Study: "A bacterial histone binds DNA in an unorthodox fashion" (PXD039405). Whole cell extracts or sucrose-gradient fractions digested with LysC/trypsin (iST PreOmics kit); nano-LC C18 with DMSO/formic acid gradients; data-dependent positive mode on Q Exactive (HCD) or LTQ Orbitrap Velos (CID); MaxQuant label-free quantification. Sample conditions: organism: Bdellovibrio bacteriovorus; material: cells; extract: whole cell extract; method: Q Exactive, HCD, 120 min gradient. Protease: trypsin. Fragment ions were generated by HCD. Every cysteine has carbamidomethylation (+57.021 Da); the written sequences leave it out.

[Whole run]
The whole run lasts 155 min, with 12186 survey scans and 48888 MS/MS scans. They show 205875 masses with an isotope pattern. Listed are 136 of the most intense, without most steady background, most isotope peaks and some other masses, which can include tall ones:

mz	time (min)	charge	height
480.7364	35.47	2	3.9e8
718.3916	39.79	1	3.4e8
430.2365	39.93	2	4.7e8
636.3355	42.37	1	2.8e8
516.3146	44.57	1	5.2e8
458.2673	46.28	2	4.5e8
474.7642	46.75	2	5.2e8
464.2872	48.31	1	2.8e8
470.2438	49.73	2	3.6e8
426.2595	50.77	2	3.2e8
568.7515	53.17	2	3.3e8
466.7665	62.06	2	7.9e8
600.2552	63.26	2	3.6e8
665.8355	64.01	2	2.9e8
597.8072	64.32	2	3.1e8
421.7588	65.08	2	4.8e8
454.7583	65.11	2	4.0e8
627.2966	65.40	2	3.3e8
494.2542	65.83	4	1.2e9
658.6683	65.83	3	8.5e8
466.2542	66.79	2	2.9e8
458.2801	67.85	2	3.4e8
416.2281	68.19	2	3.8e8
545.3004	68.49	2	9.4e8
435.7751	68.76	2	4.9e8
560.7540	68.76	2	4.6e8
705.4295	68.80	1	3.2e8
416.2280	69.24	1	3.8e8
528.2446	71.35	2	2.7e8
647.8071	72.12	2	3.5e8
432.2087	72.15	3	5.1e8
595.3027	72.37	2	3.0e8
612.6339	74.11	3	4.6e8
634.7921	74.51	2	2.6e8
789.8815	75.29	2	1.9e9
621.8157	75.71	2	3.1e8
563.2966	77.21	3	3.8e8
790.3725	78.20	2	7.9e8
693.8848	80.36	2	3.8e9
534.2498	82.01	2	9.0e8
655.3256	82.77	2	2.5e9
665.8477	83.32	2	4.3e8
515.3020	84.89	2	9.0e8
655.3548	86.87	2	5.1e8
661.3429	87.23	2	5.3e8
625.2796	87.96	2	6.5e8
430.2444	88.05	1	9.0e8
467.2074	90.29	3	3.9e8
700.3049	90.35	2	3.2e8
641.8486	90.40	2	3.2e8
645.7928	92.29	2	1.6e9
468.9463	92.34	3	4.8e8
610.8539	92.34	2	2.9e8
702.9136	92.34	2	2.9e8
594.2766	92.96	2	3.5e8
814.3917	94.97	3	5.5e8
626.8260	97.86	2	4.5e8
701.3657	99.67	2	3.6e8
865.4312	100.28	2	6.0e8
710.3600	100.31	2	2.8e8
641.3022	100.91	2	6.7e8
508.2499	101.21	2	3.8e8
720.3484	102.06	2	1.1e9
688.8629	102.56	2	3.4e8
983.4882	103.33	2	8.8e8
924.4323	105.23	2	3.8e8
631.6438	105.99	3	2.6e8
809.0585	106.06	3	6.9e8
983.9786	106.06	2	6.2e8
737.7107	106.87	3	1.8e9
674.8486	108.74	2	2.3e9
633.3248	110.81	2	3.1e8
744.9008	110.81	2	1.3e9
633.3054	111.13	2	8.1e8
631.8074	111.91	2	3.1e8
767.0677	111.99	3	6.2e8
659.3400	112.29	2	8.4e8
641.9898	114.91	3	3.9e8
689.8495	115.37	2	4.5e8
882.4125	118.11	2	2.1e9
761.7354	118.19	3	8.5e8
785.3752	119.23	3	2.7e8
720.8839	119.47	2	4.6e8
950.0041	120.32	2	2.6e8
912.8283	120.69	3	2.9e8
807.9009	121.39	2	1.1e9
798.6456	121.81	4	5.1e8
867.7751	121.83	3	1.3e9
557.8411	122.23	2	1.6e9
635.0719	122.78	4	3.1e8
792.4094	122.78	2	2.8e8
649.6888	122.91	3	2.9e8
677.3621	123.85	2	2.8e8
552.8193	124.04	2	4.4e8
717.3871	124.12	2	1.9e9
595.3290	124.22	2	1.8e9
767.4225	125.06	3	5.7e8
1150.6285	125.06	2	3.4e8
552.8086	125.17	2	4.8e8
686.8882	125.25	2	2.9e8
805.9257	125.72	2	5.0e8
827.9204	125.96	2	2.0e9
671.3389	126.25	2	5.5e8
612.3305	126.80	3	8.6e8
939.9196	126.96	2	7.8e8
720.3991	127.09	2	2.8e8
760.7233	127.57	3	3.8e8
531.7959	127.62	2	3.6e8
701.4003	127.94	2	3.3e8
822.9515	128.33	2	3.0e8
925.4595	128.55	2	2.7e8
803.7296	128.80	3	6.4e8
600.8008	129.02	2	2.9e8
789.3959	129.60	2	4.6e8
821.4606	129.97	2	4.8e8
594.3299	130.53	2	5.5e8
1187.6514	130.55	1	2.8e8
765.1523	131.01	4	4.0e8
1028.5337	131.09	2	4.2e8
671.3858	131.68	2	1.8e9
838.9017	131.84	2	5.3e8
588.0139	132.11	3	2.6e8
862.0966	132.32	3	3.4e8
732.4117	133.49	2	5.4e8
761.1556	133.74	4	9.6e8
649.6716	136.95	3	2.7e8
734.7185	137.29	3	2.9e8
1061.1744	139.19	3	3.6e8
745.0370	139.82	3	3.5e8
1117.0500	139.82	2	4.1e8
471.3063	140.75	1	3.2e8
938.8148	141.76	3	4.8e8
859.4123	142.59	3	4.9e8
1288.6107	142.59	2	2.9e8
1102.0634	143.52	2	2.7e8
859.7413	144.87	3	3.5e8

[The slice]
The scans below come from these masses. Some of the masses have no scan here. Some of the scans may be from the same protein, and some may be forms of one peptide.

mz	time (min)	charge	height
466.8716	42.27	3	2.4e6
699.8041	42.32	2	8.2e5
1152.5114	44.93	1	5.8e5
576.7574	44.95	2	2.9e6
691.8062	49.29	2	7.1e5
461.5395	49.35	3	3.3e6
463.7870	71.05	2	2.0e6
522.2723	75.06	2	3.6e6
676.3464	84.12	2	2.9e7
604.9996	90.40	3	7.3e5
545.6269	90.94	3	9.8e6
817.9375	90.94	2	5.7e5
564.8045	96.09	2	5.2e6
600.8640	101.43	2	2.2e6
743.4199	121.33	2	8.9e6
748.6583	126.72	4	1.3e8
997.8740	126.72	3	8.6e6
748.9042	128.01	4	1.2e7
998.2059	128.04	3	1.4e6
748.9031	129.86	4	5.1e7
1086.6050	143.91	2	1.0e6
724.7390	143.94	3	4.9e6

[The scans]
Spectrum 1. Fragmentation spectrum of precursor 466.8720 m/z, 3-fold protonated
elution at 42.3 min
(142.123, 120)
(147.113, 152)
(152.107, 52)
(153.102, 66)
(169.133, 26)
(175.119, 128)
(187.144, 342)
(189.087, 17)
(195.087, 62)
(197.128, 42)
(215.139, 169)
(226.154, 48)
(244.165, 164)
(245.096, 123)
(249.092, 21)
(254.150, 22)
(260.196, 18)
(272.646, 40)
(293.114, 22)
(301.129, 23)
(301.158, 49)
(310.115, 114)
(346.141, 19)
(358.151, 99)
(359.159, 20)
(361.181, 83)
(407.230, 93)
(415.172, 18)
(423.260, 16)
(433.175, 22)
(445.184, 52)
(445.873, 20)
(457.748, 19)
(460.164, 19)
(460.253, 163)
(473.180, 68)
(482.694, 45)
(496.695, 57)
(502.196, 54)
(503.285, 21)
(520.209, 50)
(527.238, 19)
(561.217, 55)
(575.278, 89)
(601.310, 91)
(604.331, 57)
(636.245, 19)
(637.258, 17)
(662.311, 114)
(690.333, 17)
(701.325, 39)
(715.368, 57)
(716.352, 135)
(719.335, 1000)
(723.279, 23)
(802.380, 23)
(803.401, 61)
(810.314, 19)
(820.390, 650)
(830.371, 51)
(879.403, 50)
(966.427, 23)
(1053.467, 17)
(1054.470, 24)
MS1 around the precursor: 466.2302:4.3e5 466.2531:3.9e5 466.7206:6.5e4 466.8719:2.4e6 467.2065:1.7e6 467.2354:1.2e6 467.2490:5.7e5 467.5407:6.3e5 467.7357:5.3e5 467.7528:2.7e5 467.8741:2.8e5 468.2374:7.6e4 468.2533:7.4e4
Call: PM[Oxidation]TSSYDGHYPK
Chance of being right: 99%
From: ATP-dependent RNA helicase (rhlB, Q6MHS8)
Assigned peaks: y1 = 147.11, y2-H2O = 226.15, y2 = 244.17, b2 = 245.10, y4++ = 272.65, y5++ = 301.16, b3 = 346.14, y3 = 407.23, b4-H2O = 415.17, b4 = 433.18, b9++ = 496.70, b5-H2O = 502.20, b5 = 520.21, y9++ = 527.24, y5 = 601.31, y7 = 879.40, y8 = 966.43, y9 = 1053.47

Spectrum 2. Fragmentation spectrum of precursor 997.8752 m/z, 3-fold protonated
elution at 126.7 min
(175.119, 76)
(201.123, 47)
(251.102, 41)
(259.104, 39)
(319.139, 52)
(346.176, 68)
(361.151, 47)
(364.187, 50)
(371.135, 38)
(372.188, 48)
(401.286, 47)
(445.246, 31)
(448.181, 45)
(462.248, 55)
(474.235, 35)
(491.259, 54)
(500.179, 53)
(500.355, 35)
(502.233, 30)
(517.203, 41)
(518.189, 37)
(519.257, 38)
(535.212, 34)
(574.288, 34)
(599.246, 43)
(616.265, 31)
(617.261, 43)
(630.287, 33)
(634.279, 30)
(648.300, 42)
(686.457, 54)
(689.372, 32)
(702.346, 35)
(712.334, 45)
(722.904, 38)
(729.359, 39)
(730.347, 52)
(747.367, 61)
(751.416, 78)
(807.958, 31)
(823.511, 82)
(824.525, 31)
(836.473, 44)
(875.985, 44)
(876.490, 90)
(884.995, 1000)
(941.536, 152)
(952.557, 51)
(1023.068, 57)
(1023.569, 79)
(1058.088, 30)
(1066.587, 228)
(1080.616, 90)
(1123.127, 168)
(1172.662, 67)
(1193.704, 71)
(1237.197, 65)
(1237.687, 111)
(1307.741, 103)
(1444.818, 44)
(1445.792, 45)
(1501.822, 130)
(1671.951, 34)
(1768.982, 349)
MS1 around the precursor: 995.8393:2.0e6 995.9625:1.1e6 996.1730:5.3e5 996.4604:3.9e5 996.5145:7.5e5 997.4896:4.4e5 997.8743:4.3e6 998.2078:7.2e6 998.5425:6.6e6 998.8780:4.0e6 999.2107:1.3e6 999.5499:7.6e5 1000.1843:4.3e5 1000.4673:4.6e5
Call: LSNGFEVISYIPGIGHNLQEHSVVLIR
Chance of being right: 99%
From: Small ribosomal subunit protein uS12 (rpsL, Q6MJ11)
Assigned peaks: y1 = 175.12, b2 = 201.12, internal SY = 251.10, internal SNG = 259.10, internal NGF = 319.14, internal ISY-H2O = 346.18, internal ISY = 364.19, b4 = 372.19, y3 = 401.29, internal NGFE = 448.18, internal PGIGH = 462.25, a5 = 491.26, y4 = 500.36, b5-NH3 = 502.23, b5 = 519.26, b6-H2O = 630.29, b6 = 648.30, y6 = 686.46, y12++ = 722.90, b7-H2O = 729.36, b7-NH3 = 730.35, b7 = 747.37, y13++ = 751.42, y14++ = 807.96, y7 = 823.51, y15++ = 836.47, y16-H2O++ = 875.99, y16-H2O++ iso1 = 876.49, y16++ = 885.00, y17++ = 941.54, y8 = 952.56, y18++ = 1023.07, y18++ iso1 = 1023.57, y19++ = 1066.59, y9 = 1080.62, y20++ = 1123.13, y21++ = 1172.66, y10 = 1193.70, y11 = 1307.74, y13 = 1501.82, y16 = 1768.98

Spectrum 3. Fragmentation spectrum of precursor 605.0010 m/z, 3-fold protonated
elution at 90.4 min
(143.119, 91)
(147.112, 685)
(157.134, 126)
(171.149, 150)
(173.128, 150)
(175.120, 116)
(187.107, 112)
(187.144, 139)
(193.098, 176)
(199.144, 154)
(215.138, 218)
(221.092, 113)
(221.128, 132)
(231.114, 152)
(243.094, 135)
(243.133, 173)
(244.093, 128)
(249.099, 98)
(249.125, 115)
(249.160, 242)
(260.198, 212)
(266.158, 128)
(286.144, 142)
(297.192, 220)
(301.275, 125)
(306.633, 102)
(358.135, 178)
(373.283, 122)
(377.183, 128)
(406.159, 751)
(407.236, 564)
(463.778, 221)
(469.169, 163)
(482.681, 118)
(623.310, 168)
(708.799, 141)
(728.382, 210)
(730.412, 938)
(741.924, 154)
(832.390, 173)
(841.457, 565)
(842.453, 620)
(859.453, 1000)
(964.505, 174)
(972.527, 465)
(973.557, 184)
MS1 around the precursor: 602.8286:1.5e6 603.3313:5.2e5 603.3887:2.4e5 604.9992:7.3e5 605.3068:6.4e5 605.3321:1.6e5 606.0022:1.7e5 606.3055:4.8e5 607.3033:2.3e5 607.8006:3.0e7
Call: HKIEIGYLENDQLLK
Chance of being right: 99%
From: ATP-dependent RNA helicase (rhlB, Q6MHS8)
Assigned peaks: y1 = 147.11, y3++ = 187.14, y2 = 260.20, b2 = 266.16, internal NDQ = 358.14, y3 = 373.28, y6 = 730.41, b7 = 841.46, y7 = 859.45, y8 = 972.53

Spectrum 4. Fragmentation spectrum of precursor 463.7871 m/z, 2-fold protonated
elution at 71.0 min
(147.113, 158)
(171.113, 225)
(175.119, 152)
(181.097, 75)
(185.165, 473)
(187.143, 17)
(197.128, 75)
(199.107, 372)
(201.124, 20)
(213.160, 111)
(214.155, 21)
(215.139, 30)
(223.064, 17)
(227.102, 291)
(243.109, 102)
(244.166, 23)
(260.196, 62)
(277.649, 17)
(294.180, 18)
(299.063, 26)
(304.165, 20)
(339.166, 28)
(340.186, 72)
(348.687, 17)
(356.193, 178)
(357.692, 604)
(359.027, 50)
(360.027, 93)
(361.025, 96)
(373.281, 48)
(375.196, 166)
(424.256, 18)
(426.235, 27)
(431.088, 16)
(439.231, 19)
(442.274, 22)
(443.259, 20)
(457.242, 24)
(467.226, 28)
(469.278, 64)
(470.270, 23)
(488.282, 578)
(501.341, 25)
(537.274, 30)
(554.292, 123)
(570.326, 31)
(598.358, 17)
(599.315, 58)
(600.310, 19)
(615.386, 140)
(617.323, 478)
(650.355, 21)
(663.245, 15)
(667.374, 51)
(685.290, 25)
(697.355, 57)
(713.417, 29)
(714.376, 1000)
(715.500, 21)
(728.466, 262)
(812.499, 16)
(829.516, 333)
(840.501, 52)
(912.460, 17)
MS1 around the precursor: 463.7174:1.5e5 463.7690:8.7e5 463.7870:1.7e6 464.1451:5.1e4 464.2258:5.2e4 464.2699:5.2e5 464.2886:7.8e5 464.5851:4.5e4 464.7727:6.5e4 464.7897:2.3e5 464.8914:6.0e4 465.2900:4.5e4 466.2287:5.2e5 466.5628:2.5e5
Call: PTINQLIK
Chance of being right: 99%
From: Small ribosomal subunit protein uS12 (rpsL, Q6MJ11)
Assigned peaks: y1 = 147.11, a2 = 171.11, b2-H2O = 181.10, b2 = 199.11, y2 = 260.20, b3-H2O = 294.18, internal INQ = 356.19, y3 = 373.28, b4 = 426.24, internal TINQ = 457.24, internal INQL = 469.28, y4 = 501.34, b5 = 554.29, y5-NH3 = 598.36, y5 = 615.39, b6-NH3 = 650.36, b6 = 667.37, y6 = 728.47, y7 = 829.52
Probable second peptide in the scan: VLPEIAER, charge 2, m/z 463.77; its peaks: y1 = 175.12, b2 = 213.16, y3 = 375.20, y4 = 488.28, y5 = 617.32, y6 = 714.38

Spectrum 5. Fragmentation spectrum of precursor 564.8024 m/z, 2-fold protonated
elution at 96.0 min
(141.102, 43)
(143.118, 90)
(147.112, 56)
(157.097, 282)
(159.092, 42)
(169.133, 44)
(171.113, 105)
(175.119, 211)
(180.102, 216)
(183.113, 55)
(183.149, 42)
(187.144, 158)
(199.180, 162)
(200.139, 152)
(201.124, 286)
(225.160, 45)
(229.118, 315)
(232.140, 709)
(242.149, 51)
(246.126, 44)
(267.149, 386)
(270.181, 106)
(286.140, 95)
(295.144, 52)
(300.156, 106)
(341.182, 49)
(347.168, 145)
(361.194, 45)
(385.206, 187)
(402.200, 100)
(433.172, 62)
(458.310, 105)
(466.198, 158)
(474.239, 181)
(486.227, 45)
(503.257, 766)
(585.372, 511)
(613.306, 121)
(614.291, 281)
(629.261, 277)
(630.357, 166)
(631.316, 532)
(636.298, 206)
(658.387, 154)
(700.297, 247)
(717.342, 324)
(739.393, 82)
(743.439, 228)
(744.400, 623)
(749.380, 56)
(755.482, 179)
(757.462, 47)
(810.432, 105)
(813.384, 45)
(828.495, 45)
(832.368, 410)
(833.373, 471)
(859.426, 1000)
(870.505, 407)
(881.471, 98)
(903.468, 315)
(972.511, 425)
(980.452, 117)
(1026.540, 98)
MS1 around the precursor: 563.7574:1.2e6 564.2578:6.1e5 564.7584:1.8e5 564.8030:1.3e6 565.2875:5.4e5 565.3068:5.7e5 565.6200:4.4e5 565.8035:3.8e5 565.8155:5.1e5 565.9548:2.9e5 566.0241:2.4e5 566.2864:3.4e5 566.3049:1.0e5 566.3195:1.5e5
Call: GVLDLQGVN[Deamidated]GR
Chance of being right: 99%
From: Small ribosomal subunit protein uS12 (rpsL, Q6MJ11)
Assigned peaks: b2 = 157.10, y1 = 175.12, internal LD-CO = 201.12, internal LD = 229.12, y2 = 232.14, internal LQ = 242.15, b3 = 270.18, y3 = 347.17, b4 = 385.21, y5-NH3 = 486.23, y5 = 503.26, y6-NH3 = 614.29, y6 = 631.32, y7 = 744.40, y8 = 859.43, y9 = 972.51

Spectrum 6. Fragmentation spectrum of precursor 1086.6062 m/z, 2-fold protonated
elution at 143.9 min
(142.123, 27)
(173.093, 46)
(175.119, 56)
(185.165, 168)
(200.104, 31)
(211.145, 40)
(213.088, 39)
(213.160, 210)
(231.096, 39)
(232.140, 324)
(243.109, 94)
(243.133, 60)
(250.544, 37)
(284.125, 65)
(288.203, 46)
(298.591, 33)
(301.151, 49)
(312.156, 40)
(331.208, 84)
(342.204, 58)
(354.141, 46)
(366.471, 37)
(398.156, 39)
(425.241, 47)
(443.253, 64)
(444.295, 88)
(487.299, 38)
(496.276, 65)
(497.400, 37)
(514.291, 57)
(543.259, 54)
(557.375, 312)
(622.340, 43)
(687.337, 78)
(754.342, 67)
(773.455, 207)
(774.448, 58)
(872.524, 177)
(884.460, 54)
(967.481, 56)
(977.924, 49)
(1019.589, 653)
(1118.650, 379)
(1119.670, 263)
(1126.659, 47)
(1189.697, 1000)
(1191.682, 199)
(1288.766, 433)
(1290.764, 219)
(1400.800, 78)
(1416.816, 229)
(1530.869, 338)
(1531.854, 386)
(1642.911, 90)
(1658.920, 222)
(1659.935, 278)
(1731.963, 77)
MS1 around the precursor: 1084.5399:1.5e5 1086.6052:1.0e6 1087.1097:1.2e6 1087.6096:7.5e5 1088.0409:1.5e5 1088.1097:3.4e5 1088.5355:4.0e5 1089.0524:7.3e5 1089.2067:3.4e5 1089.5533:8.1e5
Call: VIETAQNQVAVFVTDLLVGR
Chance of being right: 99%
From: Putative formyltransferase (Bd1681, Q6MMF2)
Assigned peaks: internal TA = 173.09, y1 = 175.12, a2 = 185.17, internal AQ = 200.10, internal ET-H2O = 213.09, b2 = 213.16, internal ET = 231.10, y2 = 232.14, internal QN = 243.11, internal IE = 243.13, internal TAQ = 301.15, y3 = 331.21, b3 = 342.20, b4-H2O = 425.24, b4 = 443.25, y4 = 444.30, b5-H2O = 496.28, b5 = 514.29, y5 = 557.38, y7 = 773.46, y8 = 872.52, b8 = 884.46, y9 = 1019.59, y10 = 1118.65, y11 = 1189.70, y12 = 1288.77, y13 = 1416.82, y14 = 1530.87, y15 = 1658.92, y15 iso1 = 1659.94

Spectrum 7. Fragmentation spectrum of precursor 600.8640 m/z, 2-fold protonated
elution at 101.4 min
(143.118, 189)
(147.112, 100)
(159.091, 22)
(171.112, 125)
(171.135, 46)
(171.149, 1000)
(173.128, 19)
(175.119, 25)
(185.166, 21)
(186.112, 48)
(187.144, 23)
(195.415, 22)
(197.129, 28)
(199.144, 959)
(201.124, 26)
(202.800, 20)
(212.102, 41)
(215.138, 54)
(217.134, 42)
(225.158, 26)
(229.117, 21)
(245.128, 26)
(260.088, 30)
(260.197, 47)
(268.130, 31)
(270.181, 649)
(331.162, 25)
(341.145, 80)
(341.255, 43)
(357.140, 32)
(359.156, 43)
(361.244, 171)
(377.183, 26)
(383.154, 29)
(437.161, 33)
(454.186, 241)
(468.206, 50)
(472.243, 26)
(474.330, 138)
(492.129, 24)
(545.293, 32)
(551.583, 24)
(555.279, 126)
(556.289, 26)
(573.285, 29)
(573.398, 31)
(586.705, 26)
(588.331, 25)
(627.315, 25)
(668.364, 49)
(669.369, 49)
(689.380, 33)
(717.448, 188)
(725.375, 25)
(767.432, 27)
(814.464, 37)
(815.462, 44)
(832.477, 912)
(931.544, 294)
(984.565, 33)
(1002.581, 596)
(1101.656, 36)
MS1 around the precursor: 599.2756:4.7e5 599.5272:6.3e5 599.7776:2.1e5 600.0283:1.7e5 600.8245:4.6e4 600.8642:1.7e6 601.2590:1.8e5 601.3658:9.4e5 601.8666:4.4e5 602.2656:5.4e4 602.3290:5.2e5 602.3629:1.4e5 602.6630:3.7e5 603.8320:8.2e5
Call: VVAVN[Deamidated]GSVLTIK
Chance of being right: 99%
From: Putative formyltransferase (Bd1681, Q6MMF2)
Assigned peaks: internal VA-CO = 143.12, y1 = 147.11, internal VA = 171.11, a2 = 171.15, internal LT-CO = 187.14, internal LT-H2O = 197.13, b2 = 199.14, internal LT = 215.14, internal N[Deamidated]GS = 260.09, y2 = 260.20, b3 = 270.18, internal VN[Deamidated]GS = 359.16, y3 = 361.24, y4 = 474.33, y5 = 573.40, y7 = 717.45, y8-H2O = 814.46, y8 = 832.48, y9 = 931.54, y10-H2O = 984.57, y10 = 1002.58, y11 = 1101.66

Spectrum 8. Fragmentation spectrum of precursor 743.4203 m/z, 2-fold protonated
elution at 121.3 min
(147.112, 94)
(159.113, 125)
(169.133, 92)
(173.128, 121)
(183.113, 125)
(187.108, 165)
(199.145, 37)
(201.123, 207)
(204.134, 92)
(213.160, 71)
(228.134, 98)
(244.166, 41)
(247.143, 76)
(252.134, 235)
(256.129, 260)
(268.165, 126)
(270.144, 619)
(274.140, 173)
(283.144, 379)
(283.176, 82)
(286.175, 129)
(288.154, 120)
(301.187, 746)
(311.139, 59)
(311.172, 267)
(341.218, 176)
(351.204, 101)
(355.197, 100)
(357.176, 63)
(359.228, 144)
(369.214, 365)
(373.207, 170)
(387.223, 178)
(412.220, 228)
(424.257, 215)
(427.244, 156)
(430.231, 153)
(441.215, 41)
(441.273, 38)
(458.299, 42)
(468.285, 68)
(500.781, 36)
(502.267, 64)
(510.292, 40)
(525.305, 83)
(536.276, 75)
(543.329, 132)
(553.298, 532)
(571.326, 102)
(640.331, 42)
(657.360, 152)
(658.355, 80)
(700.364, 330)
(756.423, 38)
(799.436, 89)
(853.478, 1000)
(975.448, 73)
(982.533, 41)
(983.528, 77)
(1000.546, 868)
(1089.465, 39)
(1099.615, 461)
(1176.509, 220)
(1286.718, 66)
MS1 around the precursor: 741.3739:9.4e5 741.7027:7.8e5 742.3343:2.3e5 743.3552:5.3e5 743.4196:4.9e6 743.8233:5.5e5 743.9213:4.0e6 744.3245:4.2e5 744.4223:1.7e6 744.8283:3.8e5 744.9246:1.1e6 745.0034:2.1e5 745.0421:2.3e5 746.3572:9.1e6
Call: LSSVVFPVNIEPGK
Chance of being right: 99%
From: Putative formyltransferase (Bd1681, Q6MMF2)
Assigned peaks: y1 = 147.11, a2 = 173.13, b2-H2O = 183.11, y2-NH3 = 187.11, internal VV = 199.15, b2 = 201.12, y2 = 204.13, internal NI = 228.13, internal VF = 247.14, internal SSV-H2O = 256.13, internal SVV-H2O = 268.17, b3-H2O = 270.14, internal SSV = 274.14, y3-H2O = 283.18, internal SVV = 286.18, b3 = 288.15, y3 = 301.19, internal PVN = 311.17, internal NIE = 357.18, a4 = 359.23, b4-H2O = 369.21, internal SSVV = 373.21, b4 = 387.22, y4-H2O = 412.22, internal PVNI = 424.26, y8++ = 427.24, y4 = 430.23, b5-H2O = 468.29, y9++ = 500.78, y5-H2O = 525.31, internal PVNIE = 553.30, y6-NH3 = 640.33, y6 = 657.36, y7 = 756.42, y8 = 853.48, y9-H2O = 982.53, y9-NH3 = 983.53, y9 = 1000.55, y10 = 1099.62

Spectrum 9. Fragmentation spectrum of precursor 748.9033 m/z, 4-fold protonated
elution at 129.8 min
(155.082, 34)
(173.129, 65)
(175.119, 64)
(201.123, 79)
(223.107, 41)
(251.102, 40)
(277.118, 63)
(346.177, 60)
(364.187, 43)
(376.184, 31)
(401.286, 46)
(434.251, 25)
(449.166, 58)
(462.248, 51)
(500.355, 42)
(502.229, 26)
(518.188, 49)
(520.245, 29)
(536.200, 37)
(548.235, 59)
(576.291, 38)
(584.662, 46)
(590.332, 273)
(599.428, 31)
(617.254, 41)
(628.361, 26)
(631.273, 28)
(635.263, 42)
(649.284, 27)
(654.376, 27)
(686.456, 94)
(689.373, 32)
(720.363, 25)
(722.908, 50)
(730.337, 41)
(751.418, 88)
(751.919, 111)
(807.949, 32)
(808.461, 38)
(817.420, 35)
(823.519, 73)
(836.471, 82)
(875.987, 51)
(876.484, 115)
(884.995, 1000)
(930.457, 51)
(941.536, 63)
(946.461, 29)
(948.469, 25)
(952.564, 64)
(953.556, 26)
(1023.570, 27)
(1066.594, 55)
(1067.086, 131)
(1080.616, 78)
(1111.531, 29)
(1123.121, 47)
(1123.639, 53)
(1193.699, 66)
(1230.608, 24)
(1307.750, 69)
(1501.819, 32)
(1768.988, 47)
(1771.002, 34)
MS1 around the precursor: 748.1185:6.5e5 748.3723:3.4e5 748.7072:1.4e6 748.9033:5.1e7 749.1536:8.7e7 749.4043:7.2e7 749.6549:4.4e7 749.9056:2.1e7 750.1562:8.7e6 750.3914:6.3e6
Against scan 2, this peptide measures about 0.98 Da heavier. Shared peaks include scan 2's y13++, y14++, y15++, y16, y16++, y17++, y19++ and y20++. Shifted by that mass: that scan's b5 to 520.25, b6 to 649.28.
Call: LSN[Deamidated]GFEVISYIPGIGHNLQEHSVVLIR
Chance of being right: 95%
From: Small ribosomal subunit protein uS12 (rpsL, Q6MJ11)
Assigned peaks: internal PG = 155.08, a2 = 173.13, y1 = 175.12, b2 = 201.12, internal SY-CO = 223.11, internal SY = 251.10, internal FE = 277.12, internal ISY-H2O = 346.18, internal ISY = 364.19, internal FEV = 376.18, y3 = 401.29, internal N[Deamidated]GFE = 449.17, internal PGIGH = 462.25, y4 = 500.36, b5-H2O = 502.23, b5 = 520.25, internal PGIGHN = 576.29, y16+++ = 590.33, y5 = 599.43, b6-H2O = 631.27, b6 = 649.28, y11++ = 654.38, y6 = 686.46, y12++ = 722.91, b7-H2O = 730.34, y13++ = 751.42, y13++ iso1 = 751.92, y14++ = 807.95, y7 = 823.52, y15++ = 836.47, y16-H2O++ = 875.99, y16-NH3++ = 876.48, y16++ = 885.00, b9-H2O = 930.46, y17++ = 941.54, b9 = 948.47, y8 = 952.56, y19++ = 1066.59, y19++ iso1 = 1067.09, y9 = 1080.62, b10 = 1111.53, y20++ = 1123.12, y10 = 1193.70, y11 = 1307.75, y13 = 1501.82, y16 = 1768.99

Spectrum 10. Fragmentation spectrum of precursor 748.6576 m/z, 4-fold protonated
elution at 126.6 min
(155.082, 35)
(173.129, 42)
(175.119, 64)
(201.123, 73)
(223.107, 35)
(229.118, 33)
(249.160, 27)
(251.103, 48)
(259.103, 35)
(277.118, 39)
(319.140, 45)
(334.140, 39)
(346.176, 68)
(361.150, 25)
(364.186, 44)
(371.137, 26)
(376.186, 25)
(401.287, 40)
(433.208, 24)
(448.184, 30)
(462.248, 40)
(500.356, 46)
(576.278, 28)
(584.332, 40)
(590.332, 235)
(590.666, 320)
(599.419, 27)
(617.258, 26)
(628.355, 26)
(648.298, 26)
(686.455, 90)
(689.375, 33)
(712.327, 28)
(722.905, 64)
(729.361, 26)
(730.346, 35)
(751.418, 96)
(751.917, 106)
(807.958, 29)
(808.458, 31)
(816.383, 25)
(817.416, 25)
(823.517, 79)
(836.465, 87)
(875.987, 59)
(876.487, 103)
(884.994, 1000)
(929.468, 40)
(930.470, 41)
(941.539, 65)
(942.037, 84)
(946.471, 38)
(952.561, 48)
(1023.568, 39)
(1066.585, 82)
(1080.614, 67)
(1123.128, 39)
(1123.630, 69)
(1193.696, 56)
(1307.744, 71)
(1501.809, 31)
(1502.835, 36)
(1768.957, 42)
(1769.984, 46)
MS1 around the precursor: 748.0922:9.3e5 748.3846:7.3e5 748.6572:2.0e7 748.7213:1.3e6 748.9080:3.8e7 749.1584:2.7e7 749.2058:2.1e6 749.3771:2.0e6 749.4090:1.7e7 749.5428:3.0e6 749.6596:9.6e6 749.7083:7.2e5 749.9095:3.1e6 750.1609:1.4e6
The same neutral mass as scan 2, in a different charge state and at about the same time. The peaks in common include scan 2's y13, y13++, y14++, y15++, y16++, y17++, y19++ and y20++.
Call: LSNGFEVISYIPGIGHNLQEHSVVLIR
Chance of being right: 99%
From: Small ribosomal subunit protein uS12 (rpsL, Q6MJ11)
Assigned peaks: internal PG = 155.08, a2 = 173.13, y1 = 175.12, b2 = 201.12, internal SY-CO = 223.11, internal EV = 229.12, internal SY = 251.10, internal SNG = 259.10, internal FE = 277.12, internal NGF = 319.14, internal GFE = 334.14, internal ISY-H2O = 346.18, internal ISY = 364.19, internal FEV = 376.19, y3 = 401.29, internal GFEV = 433.21, internal NGFE = 448.18, internal PGIGH = 462.25, y4 = 500.36, y16+++ = 590.33, y16+++ iso1 = 590.67, y5 = 599.42, b6 = 648.30, y6 = 686.46, y12++ = 722.91, b7-H2O = 729.36, b7-NH3 = 730.35, y13++ = 751.42, y13++ iso1 = 751.92, y14++ = 807.96, y14++ iso1 = 808.46, y7 = 823.52, y15++ = 836.47, y16-H2O++ = 875.99, y16-NH3++ = 876.49, y16++ = 884.99, b9-H2O = 929.47, b9-H2O iso1 = 930.47, y17++ = 941.54, y17++ iso1 = 942.04, y8 = 952.56, y19++ = 1066.59, y9 = 1080.61, y20++ = 1123.13, y20++ iso1 = 1123.63, y10 = 1193.70, y11 = 1307.74, y13 = 1501.81

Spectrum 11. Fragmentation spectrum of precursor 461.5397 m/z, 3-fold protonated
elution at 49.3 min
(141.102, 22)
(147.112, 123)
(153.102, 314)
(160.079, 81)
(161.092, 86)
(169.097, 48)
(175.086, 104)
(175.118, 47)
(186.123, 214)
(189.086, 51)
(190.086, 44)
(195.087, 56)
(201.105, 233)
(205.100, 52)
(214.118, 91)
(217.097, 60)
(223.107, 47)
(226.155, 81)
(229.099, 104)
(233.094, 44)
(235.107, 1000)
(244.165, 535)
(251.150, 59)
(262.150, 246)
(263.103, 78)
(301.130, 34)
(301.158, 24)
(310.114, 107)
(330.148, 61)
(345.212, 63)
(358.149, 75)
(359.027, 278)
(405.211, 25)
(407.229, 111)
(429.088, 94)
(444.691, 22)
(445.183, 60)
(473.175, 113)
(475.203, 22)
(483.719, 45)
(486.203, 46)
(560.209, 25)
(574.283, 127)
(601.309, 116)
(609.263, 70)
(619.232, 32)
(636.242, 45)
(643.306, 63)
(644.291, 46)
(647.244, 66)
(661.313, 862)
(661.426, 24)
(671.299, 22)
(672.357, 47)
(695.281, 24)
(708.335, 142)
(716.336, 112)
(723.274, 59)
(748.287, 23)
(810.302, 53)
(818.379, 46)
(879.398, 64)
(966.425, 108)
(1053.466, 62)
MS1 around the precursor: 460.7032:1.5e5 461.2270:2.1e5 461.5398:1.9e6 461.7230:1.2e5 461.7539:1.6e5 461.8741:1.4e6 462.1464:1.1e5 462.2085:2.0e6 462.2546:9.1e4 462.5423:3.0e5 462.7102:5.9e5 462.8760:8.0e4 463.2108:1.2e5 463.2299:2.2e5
Against scan 1, this peptide measures about 16.00 Da lighter. Shared peaks include scan 1's y1, y2, y3, y5, y5++, y7, y8 and y9. Shifted by that mass: scan 1's b2 to 229.10, b3 to 330.15.
Call: PMTSSYDGHYPK
Chance of being right: 99%
From: ATP-dependent RNA helicase (rhlB, Q6MHS8)
Assigned peaks: y1 = 147.11, a2 = 201.11, y2-H2O = 226.16, b2 = 229.10, y2 = 244.17, y5++ = 301.16, internal DGH = 310.11, b3 = 330.15, internal GHY = 358.15, y3 = 407.23, internal YDGH = 473.18, y8-NH3++ = 475.20, y8++ = 483.72, b5-H2O = 486.20, y5 = 601.31, y6 = 716.34, y7 = 879.40, y8 = 966.43, y9 = 1053.47

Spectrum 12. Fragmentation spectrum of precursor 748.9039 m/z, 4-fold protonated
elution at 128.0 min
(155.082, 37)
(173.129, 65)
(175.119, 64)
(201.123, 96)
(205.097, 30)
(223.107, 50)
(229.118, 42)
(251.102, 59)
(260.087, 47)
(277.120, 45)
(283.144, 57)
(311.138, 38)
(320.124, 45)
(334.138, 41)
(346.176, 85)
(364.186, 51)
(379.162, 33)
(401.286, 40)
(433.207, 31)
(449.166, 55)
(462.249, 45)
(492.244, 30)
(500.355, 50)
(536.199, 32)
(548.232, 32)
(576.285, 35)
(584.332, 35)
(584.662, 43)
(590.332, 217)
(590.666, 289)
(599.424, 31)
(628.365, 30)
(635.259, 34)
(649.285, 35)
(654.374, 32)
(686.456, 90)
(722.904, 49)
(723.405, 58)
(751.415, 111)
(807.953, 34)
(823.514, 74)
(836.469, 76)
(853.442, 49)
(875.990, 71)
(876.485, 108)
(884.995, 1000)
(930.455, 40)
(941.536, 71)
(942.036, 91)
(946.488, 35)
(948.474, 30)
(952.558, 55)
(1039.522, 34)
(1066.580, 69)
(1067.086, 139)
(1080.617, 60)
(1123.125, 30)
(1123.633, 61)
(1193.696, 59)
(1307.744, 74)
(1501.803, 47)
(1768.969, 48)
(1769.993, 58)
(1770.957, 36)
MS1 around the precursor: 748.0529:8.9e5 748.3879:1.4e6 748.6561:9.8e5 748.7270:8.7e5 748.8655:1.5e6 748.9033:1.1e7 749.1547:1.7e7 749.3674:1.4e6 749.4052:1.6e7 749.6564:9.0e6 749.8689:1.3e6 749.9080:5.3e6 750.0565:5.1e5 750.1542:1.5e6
Same precursor as scan 9, but 2 min earlier. The peaks in common include scan 9's y14++, y15++, y16, y16++, y16+++, y17++, y19++ and y20++.
Call: LSN[Deamidated]GFEVISYIPGIGHNLQEHSVVLIR
Chance of being right: 90%
From: Small ribosomal subunit protein uS12 (rpsL, Q6MJ11)
Assigned peaks: internal PG = 155.08, a2 = 173.13, y1 = 175.12, b2 = 201.12, internal GF = 205.10, internal SY-CO = 223.11, internal EV = 229.12, internal SY = 251.10, internal SN[Deamidated]G = 260.09, internal FE = 277.12, internal N[Deamidated]GF = 320.12, internal GFE = 334.14, internal ISY-H2O = 346.18, internal ISY = 364.19, y3 = 401.29, internal GFEV = 433.21, internal N[Deamidated]GFE = 449.17, internal PGIGH = 462.25, y4 = 500.36, internal PGIGHN = 576.29, y16+++ = 590.33, y16+++ iso1 = 590.67, y5 = 599.42, b6 = 649.29, y11++ = 654.37, y6 = 686.46, y12++ = 722.90, y12++ iso1 = 723.41, y13++ = 751.42, y14++ = 807.95, y7 = 823.51, y15++ = 836.47, y16-H2O++ = 875.99, y16-NH3++ = 876.49, y16++ = 885.00, b9-H2O = 930.46, y17++ = 941.54, y17++ iso1 = 942.04, b9 = 948.47, y8 = 952.56, y19++ = 1066.58, y19++ iso1 = 1067.09, y9 = 1080.62, y20++ = 1123.13, y20++ iso1 = 1123.63, y10 = 1193.70, y11 = 1307.74, y16 = 1768.97

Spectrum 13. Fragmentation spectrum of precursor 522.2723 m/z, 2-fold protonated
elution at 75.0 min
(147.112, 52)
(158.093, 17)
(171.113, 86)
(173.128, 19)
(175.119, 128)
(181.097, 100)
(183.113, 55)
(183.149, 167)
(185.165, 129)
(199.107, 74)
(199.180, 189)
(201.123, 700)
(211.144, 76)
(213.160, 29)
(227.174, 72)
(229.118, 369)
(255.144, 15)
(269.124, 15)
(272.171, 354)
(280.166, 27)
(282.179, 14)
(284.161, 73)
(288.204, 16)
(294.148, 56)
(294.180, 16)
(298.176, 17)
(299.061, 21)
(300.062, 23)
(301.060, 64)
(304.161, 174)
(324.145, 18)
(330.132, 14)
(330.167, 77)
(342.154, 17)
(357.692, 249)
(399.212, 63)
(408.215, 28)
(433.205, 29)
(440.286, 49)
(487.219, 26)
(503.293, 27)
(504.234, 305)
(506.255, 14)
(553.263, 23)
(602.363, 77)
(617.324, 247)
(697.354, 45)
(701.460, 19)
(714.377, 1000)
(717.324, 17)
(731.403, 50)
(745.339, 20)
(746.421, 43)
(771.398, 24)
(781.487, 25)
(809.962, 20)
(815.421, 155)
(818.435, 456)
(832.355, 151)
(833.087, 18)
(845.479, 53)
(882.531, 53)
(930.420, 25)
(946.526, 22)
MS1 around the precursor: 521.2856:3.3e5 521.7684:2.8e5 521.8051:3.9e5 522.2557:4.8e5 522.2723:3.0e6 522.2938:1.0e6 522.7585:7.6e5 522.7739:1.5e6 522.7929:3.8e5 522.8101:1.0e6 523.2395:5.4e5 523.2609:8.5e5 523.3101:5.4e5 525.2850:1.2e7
Call: DLTPIAEER
Chance of being right: 99%
From: Putative formyltransferase (Bd1681, Q6MMF2)
Assigned peaks: y1-NH3 = 158.09, internal TP-CO = 171.11, y1 = 175.12, internal TP-H2O = 181.10, internal PI-CO = 183.15, internal TP = 199.11, a2 = 201.12, internal PI = 211.14, b2 = 229.12, internal PIA = 282.18, y2 = 304.16, b3 = 330.17, y6++ = 357.69, y7-H2O++ = 399.21, y7++ = 408.22, y3 = 433.21, y4-NH3 = 487.22, y5 = 617.32, y6-NH3 = 697.35, y6 = 714.38, y7 = 815.42
Probable second peptide in the scan: LISEVQSLR, charge 2, m/z 522.81; its peaks: b2 = 227.17, y2 = 288.20, y4 = 503.29, y5 = 602.36, y6 = 731.40, y7 = 818.44

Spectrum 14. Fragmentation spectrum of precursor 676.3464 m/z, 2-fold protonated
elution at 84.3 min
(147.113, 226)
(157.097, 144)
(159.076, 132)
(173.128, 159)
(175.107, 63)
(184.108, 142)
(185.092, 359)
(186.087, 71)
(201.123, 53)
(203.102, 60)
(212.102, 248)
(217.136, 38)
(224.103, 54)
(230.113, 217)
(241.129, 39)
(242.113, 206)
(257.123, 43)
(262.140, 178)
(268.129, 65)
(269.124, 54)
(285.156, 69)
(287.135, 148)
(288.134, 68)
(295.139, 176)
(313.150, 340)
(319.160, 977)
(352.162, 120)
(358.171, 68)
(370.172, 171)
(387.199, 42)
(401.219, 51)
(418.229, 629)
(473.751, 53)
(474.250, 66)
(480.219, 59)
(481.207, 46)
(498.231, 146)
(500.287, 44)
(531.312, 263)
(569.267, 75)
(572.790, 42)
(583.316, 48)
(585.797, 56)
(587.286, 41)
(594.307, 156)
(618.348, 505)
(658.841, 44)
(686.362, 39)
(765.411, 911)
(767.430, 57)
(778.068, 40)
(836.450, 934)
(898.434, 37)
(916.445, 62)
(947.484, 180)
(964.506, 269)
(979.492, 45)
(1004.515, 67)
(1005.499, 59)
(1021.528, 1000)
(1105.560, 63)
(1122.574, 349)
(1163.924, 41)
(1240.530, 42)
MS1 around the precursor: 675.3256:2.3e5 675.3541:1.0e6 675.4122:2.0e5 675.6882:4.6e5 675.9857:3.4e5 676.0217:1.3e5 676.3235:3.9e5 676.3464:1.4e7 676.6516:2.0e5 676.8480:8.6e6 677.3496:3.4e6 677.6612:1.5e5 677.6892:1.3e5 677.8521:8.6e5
Call: AGTTGQAFSLVGDK
Chance of being right: 99%
From: ATP-dependent RNA helicase (rhlB, Q6MHS8)
Assigned peaks: y1 = 147.11, internal VG = 157.10, internal GT = 159.08, internal SL-CO = 173.13, internal TT-CO = 175.11, internal TT-H2O = 185.09, internal GQ = 186.09, internal SL = 201.12, internal TT = 203.10, b3-H2O = 212.10, b3 = 230.11, internal GQA = 257.12, y2 = 262.14, internal TGQ-H2O = 269.12, internal TGQ = 287.14, b4-H2O = 313.15, y3 = 319.16, internal TGQA = 358.17, b5-H2O = 370.17, y4 = 418.23, y9-H2O++ = 473.75, b6-H2O = 498.23, y5 = 531.31, b7-H2O = 569.27, y6 = 618.35, y7 = 765.41, y8 = 836.45, b10-H2O = 916.45, y9-NH3 = 947.48, y9 = 964.51, y10 = 1021.53, y11-NH3 = 1105.56, y11 = 1122.57

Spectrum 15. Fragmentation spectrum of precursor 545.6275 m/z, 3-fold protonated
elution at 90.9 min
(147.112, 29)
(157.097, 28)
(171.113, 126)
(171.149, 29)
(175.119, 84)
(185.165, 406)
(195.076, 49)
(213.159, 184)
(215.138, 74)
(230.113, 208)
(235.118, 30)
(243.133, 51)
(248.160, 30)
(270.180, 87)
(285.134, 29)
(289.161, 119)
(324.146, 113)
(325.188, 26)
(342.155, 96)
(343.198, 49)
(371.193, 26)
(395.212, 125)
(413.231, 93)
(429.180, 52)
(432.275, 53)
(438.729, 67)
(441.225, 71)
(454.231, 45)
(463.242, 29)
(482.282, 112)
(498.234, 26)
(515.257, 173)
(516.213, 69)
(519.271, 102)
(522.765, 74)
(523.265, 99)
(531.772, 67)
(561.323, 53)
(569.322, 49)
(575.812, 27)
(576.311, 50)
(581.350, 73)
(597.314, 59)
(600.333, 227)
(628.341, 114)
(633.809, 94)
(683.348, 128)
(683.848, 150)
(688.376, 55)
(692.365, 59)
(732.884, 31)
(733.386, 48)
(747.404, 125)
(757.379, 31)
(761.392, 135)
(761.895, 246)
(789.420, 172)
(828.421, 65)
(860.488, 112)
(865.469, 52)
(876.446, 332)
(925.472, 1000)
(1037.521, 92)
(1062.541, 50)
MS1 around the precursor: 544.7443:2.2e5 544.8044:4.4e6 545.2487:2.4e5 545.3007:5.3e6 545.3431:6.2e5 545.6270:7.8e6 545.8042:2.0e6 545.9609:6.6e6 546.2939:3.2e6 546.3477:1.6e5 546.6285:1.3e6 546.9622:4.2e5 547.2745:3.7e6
Call: LGVVGFHPAELPENR
Chance of being right: 99%
From: Putative formyltransferase (Bd1681, Q6MMF2)
Assigned peaks: internal GV = 157.10, b2 = 171.11, y1 = 175.12, internal EL-CO = 215.14, internal HP = 235.12, internal EL = 243.13, b3 = 270.18, internal FH = 285.13, y2 = 289.16, internal GFH = 342.16, internal VGFH = 441.23, y8-H2O++ = 454.23, y8++ = 463.24, y4-NH3 = 498.23, y4 = 515.26, y9-H2O++ = 522.77, y9++ = 531.77, b12-H2O++ = 600.33, y5 = 628.34, y11++ = 633.81, y12++ = 683.35, y12++ iso1 = 683.85, y13++ = 732.88, y13++ iso1 = 733.39, y6 = 757.38, y14++ = 761.39, y14++ iso1 = 761.90, y7 = 828.42, y8 = 925.47, y9 = 1062.54

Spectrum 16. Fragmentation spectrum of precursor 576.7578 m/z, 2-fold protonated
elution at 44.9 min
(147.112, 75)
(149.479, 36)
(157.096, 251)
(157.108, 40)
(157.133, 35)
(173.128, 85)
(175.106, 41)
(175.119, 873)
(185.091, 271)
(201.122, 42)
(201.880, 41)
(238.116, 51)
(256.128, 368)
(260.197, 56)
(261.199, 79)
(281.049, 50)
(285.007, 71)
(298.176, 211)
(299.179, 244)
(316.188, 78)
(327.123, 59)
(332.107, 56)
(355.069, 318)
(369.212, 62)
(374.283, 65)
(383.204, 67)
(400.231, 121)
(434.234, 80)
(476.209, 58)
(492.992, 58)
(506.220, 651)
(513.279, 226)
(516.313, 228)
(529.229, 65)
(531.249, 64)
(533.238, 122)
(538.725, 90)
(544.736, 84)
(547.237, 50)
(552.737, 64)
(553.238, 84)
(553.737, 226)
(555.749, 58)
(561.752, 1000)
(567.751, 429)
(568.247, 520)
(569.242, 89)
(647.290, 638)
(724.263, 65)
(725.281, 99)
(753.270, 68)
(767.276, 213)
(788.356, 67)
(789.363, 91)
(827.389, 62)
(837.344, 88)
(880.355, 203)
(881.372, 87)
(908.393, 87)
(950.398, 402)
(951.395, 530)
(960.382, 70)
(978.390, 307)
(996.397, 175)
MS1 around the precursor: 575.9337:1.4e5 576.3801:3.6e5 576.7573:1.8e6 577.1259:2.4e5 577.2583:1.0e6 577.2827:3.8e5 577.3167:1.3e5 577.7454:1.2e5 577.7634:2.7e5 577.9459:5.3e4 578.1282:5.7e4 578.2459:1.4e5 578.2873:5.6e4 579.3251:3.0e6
Call: SPALDSCPQR with a sodium ion in place of a proton (+21.982 Da); the site is not settled
Chance of being right: 90%
From: Small ribosomal subunit protein uS12 (rpsL, Q6MJ11)
Assigned peaks: a2 = 157.10, y1-H2O = 157.11, y1 = 175.12, b2 = 185.09, b3-H2O = 238.12, b3 = 256.13, b4 = 369.21, y3-NH3 = 383.20, y3 = 400.23, b5 = 506.22, y9++ = 533.24, precursor-H2O++ = 567.75, precursor-NH3++ = 568.25, y5 = 647.29, y6-NH3 = 767.28, y7-NH3 = 880.36, a9 = 950.40, y8-NH3 = 951.40, b9-H2O = 960.38, b9 = 978.39

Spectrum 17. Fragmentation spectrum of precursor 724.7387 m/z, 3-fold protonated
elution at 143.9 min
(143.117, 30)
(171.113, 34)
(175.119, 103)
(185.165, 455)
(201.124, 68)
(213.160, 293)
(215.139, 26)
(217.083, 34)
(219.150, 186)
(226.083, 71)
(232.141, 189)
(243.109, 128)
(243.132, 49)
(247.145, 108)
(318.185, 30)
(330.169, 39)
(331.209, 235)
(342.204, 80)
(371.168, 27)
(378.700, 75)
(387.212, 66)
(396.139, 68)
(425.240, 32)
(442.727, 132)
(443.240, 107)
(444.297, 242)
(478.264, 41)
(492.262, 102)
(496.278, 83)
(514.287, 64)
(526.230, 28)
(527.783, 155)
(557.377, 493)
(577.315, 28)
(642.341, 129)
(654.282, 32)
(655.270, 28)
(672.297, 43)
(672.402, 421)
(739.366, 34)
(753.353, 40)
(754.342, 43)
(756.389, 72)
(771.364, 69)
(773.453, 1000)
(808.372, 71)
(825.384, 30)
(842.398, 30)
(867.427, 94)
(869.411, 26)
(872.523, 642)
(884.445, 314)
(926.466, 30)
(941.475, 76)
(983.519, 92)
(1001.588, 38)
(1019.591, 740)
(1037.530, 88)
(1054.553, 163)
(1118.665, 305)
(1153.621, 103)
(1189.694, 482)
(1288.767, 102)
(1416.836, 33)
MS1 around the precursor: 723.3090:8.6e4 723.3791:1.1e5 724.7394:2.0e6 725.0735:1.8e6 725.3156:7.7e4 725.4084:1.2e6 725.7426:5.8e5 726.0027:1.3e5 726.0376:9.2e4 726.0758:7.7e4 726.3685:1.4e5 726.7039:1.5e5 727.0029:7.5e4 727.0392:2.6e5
The same neutral mass as scan 6, at another charge and at about the same time. Shared peaks include that scan's y5, y7, y8, y9, y10, y11, y12 and y13.
Call: VIETAQNQVAVFVTDLLVGR
Chance of being right: 99%
From: Putative formyltransferase (Bd1681, Q6MMF2)
Assigned peaks: internal VA-CO = 143.12, internal VA = 171.11, y1 = 175.12, a2 = 185.17, internal VT = 201.12, b2 = 213.16, internal IE-CO = 215.14, internal TD = 217.08, internal VF-CO = 219.15, y2 = 232.14, internal QN = 243.11, internal IE = 243.13, internal VF = 247.15, y3 = 331.21, b3 = 342.20, internal QNQ = 371.17, b4-H2O = 425.24, y4 = 444.30, b5-H2O = 496.28, b5 = 514.29, y5 = 557.38, b6 = 642.34, y6 = 672.40, b7-NH3 = 739.37, b7 = 756.39, y7 = 773.45, b8-NH3 = 867.43, y8 = 872.52, b8 = 884.45, b9 = 983.52, y9-H2O = 1001.59, y9 = 1019.59, b10-NH3 = 1037.53, b10 = 1054.55, y10 = 1118.67, b11 = 1153.62, y11 = 1189.69, y12 = 1288.77, y13 = 1416.84

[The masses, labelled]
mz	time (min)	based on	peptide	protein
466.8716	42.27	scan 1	PM[Oxidation]TSSYDGHYPK	rhlB
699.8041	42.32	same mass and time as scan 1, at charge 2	PM[Oxidation]TSSYDGHYPK	rhlB
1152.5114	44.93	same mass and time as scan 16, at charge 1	SPALDSCPQR with a sodium ion in place of a proton (+21.982 Da); the site is not settled	rpsL
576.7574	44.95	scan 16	SPALDSCPQR, carrying a sodium ion in place of a proton (+21.982 Da) at an undetermined site	rpsL
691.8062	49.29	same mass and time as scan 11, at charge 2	PMTSSYDGHYPK	rhlB
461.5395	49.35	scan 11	PMTSSYDGHYPK	rhlB
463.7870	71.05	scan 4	PTINQLIK	rpsL
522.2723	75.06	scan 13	DLTPIAEER	Putative formyltransferase (Q6MMF2)
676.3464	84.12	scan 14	AGTTGQAFSLVGDK	rhlB
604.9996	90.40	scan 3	HKIEIGYLENDQLLK	rhlB
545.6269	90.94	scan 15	LGVVGFHPAELPENR	Putative formyltransferase (Q6MMF2)
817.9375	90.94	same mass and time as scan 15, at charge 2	LGVVGFHPAELPENR	Putative formyltransferase (Q6MMF2)
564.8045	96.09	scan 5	GVLDLQGVN[Deamidated]GR	rpsL
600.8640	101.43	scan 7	VVAVN[Deamidated]GSVLTIK	Putative formyltransferase (Q6MMF2)
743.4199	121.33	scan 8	LSSVVFPVNIEPGK	Putative formyltransferase (Q6MMF2)
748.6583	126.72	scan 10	LSNGFEVISYIPGIGHNLQEHSVVLIR	rpsL
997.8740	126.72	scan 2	LSNGFEVISYIPGIGHNLQEHSVVLIR	rpsL
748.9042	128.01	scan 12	LSN[Deamidated]GFEVISYIPGIGHNLQEHSVVLIR	rpsL
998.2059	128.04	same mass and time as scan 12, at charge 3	LSN[Deamidated]GFEVISYIPGIGHNLQEHSVVLIR	rpsL
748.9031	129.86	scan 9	LSN[Deamidated]GFEVISYIPGIGHNLQEHSVVLIR	rpsL
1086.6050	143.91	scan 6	VIETAQNQVAVFVTDLLVGR	Putative formyltransferase (Q6MMF2)
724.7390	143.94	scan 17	VIETAQNQVAVFVTDLLVGR	Putative formyltransferase (Q6MMF2)

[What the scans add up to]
- Scans 1, 3, 11 and 14: 3 peptides of ATP-dependent RNA helicase (rhlB, Q6MHS8). These scans cover residues 357-370, 384-398 and 402-413 of its 549 residues.
- Scans 2, 4, 5, 9, 10, 12 and 16: 4 peptides of Small ribosomal subunit protein uS12 (rpsL, Q6MJ11). These scans cover residues 2-9, 21-30, 57-83 and 100-110 of its 124 residues.
- Scans 6, 7, 8, 13, 15 and 17: 5 peptides of Putative formyltransferase (Bd1681, Q6MMF2). These scans cover residues 44-52, 98-112, 165-184 and 247-272 of its 295 residues.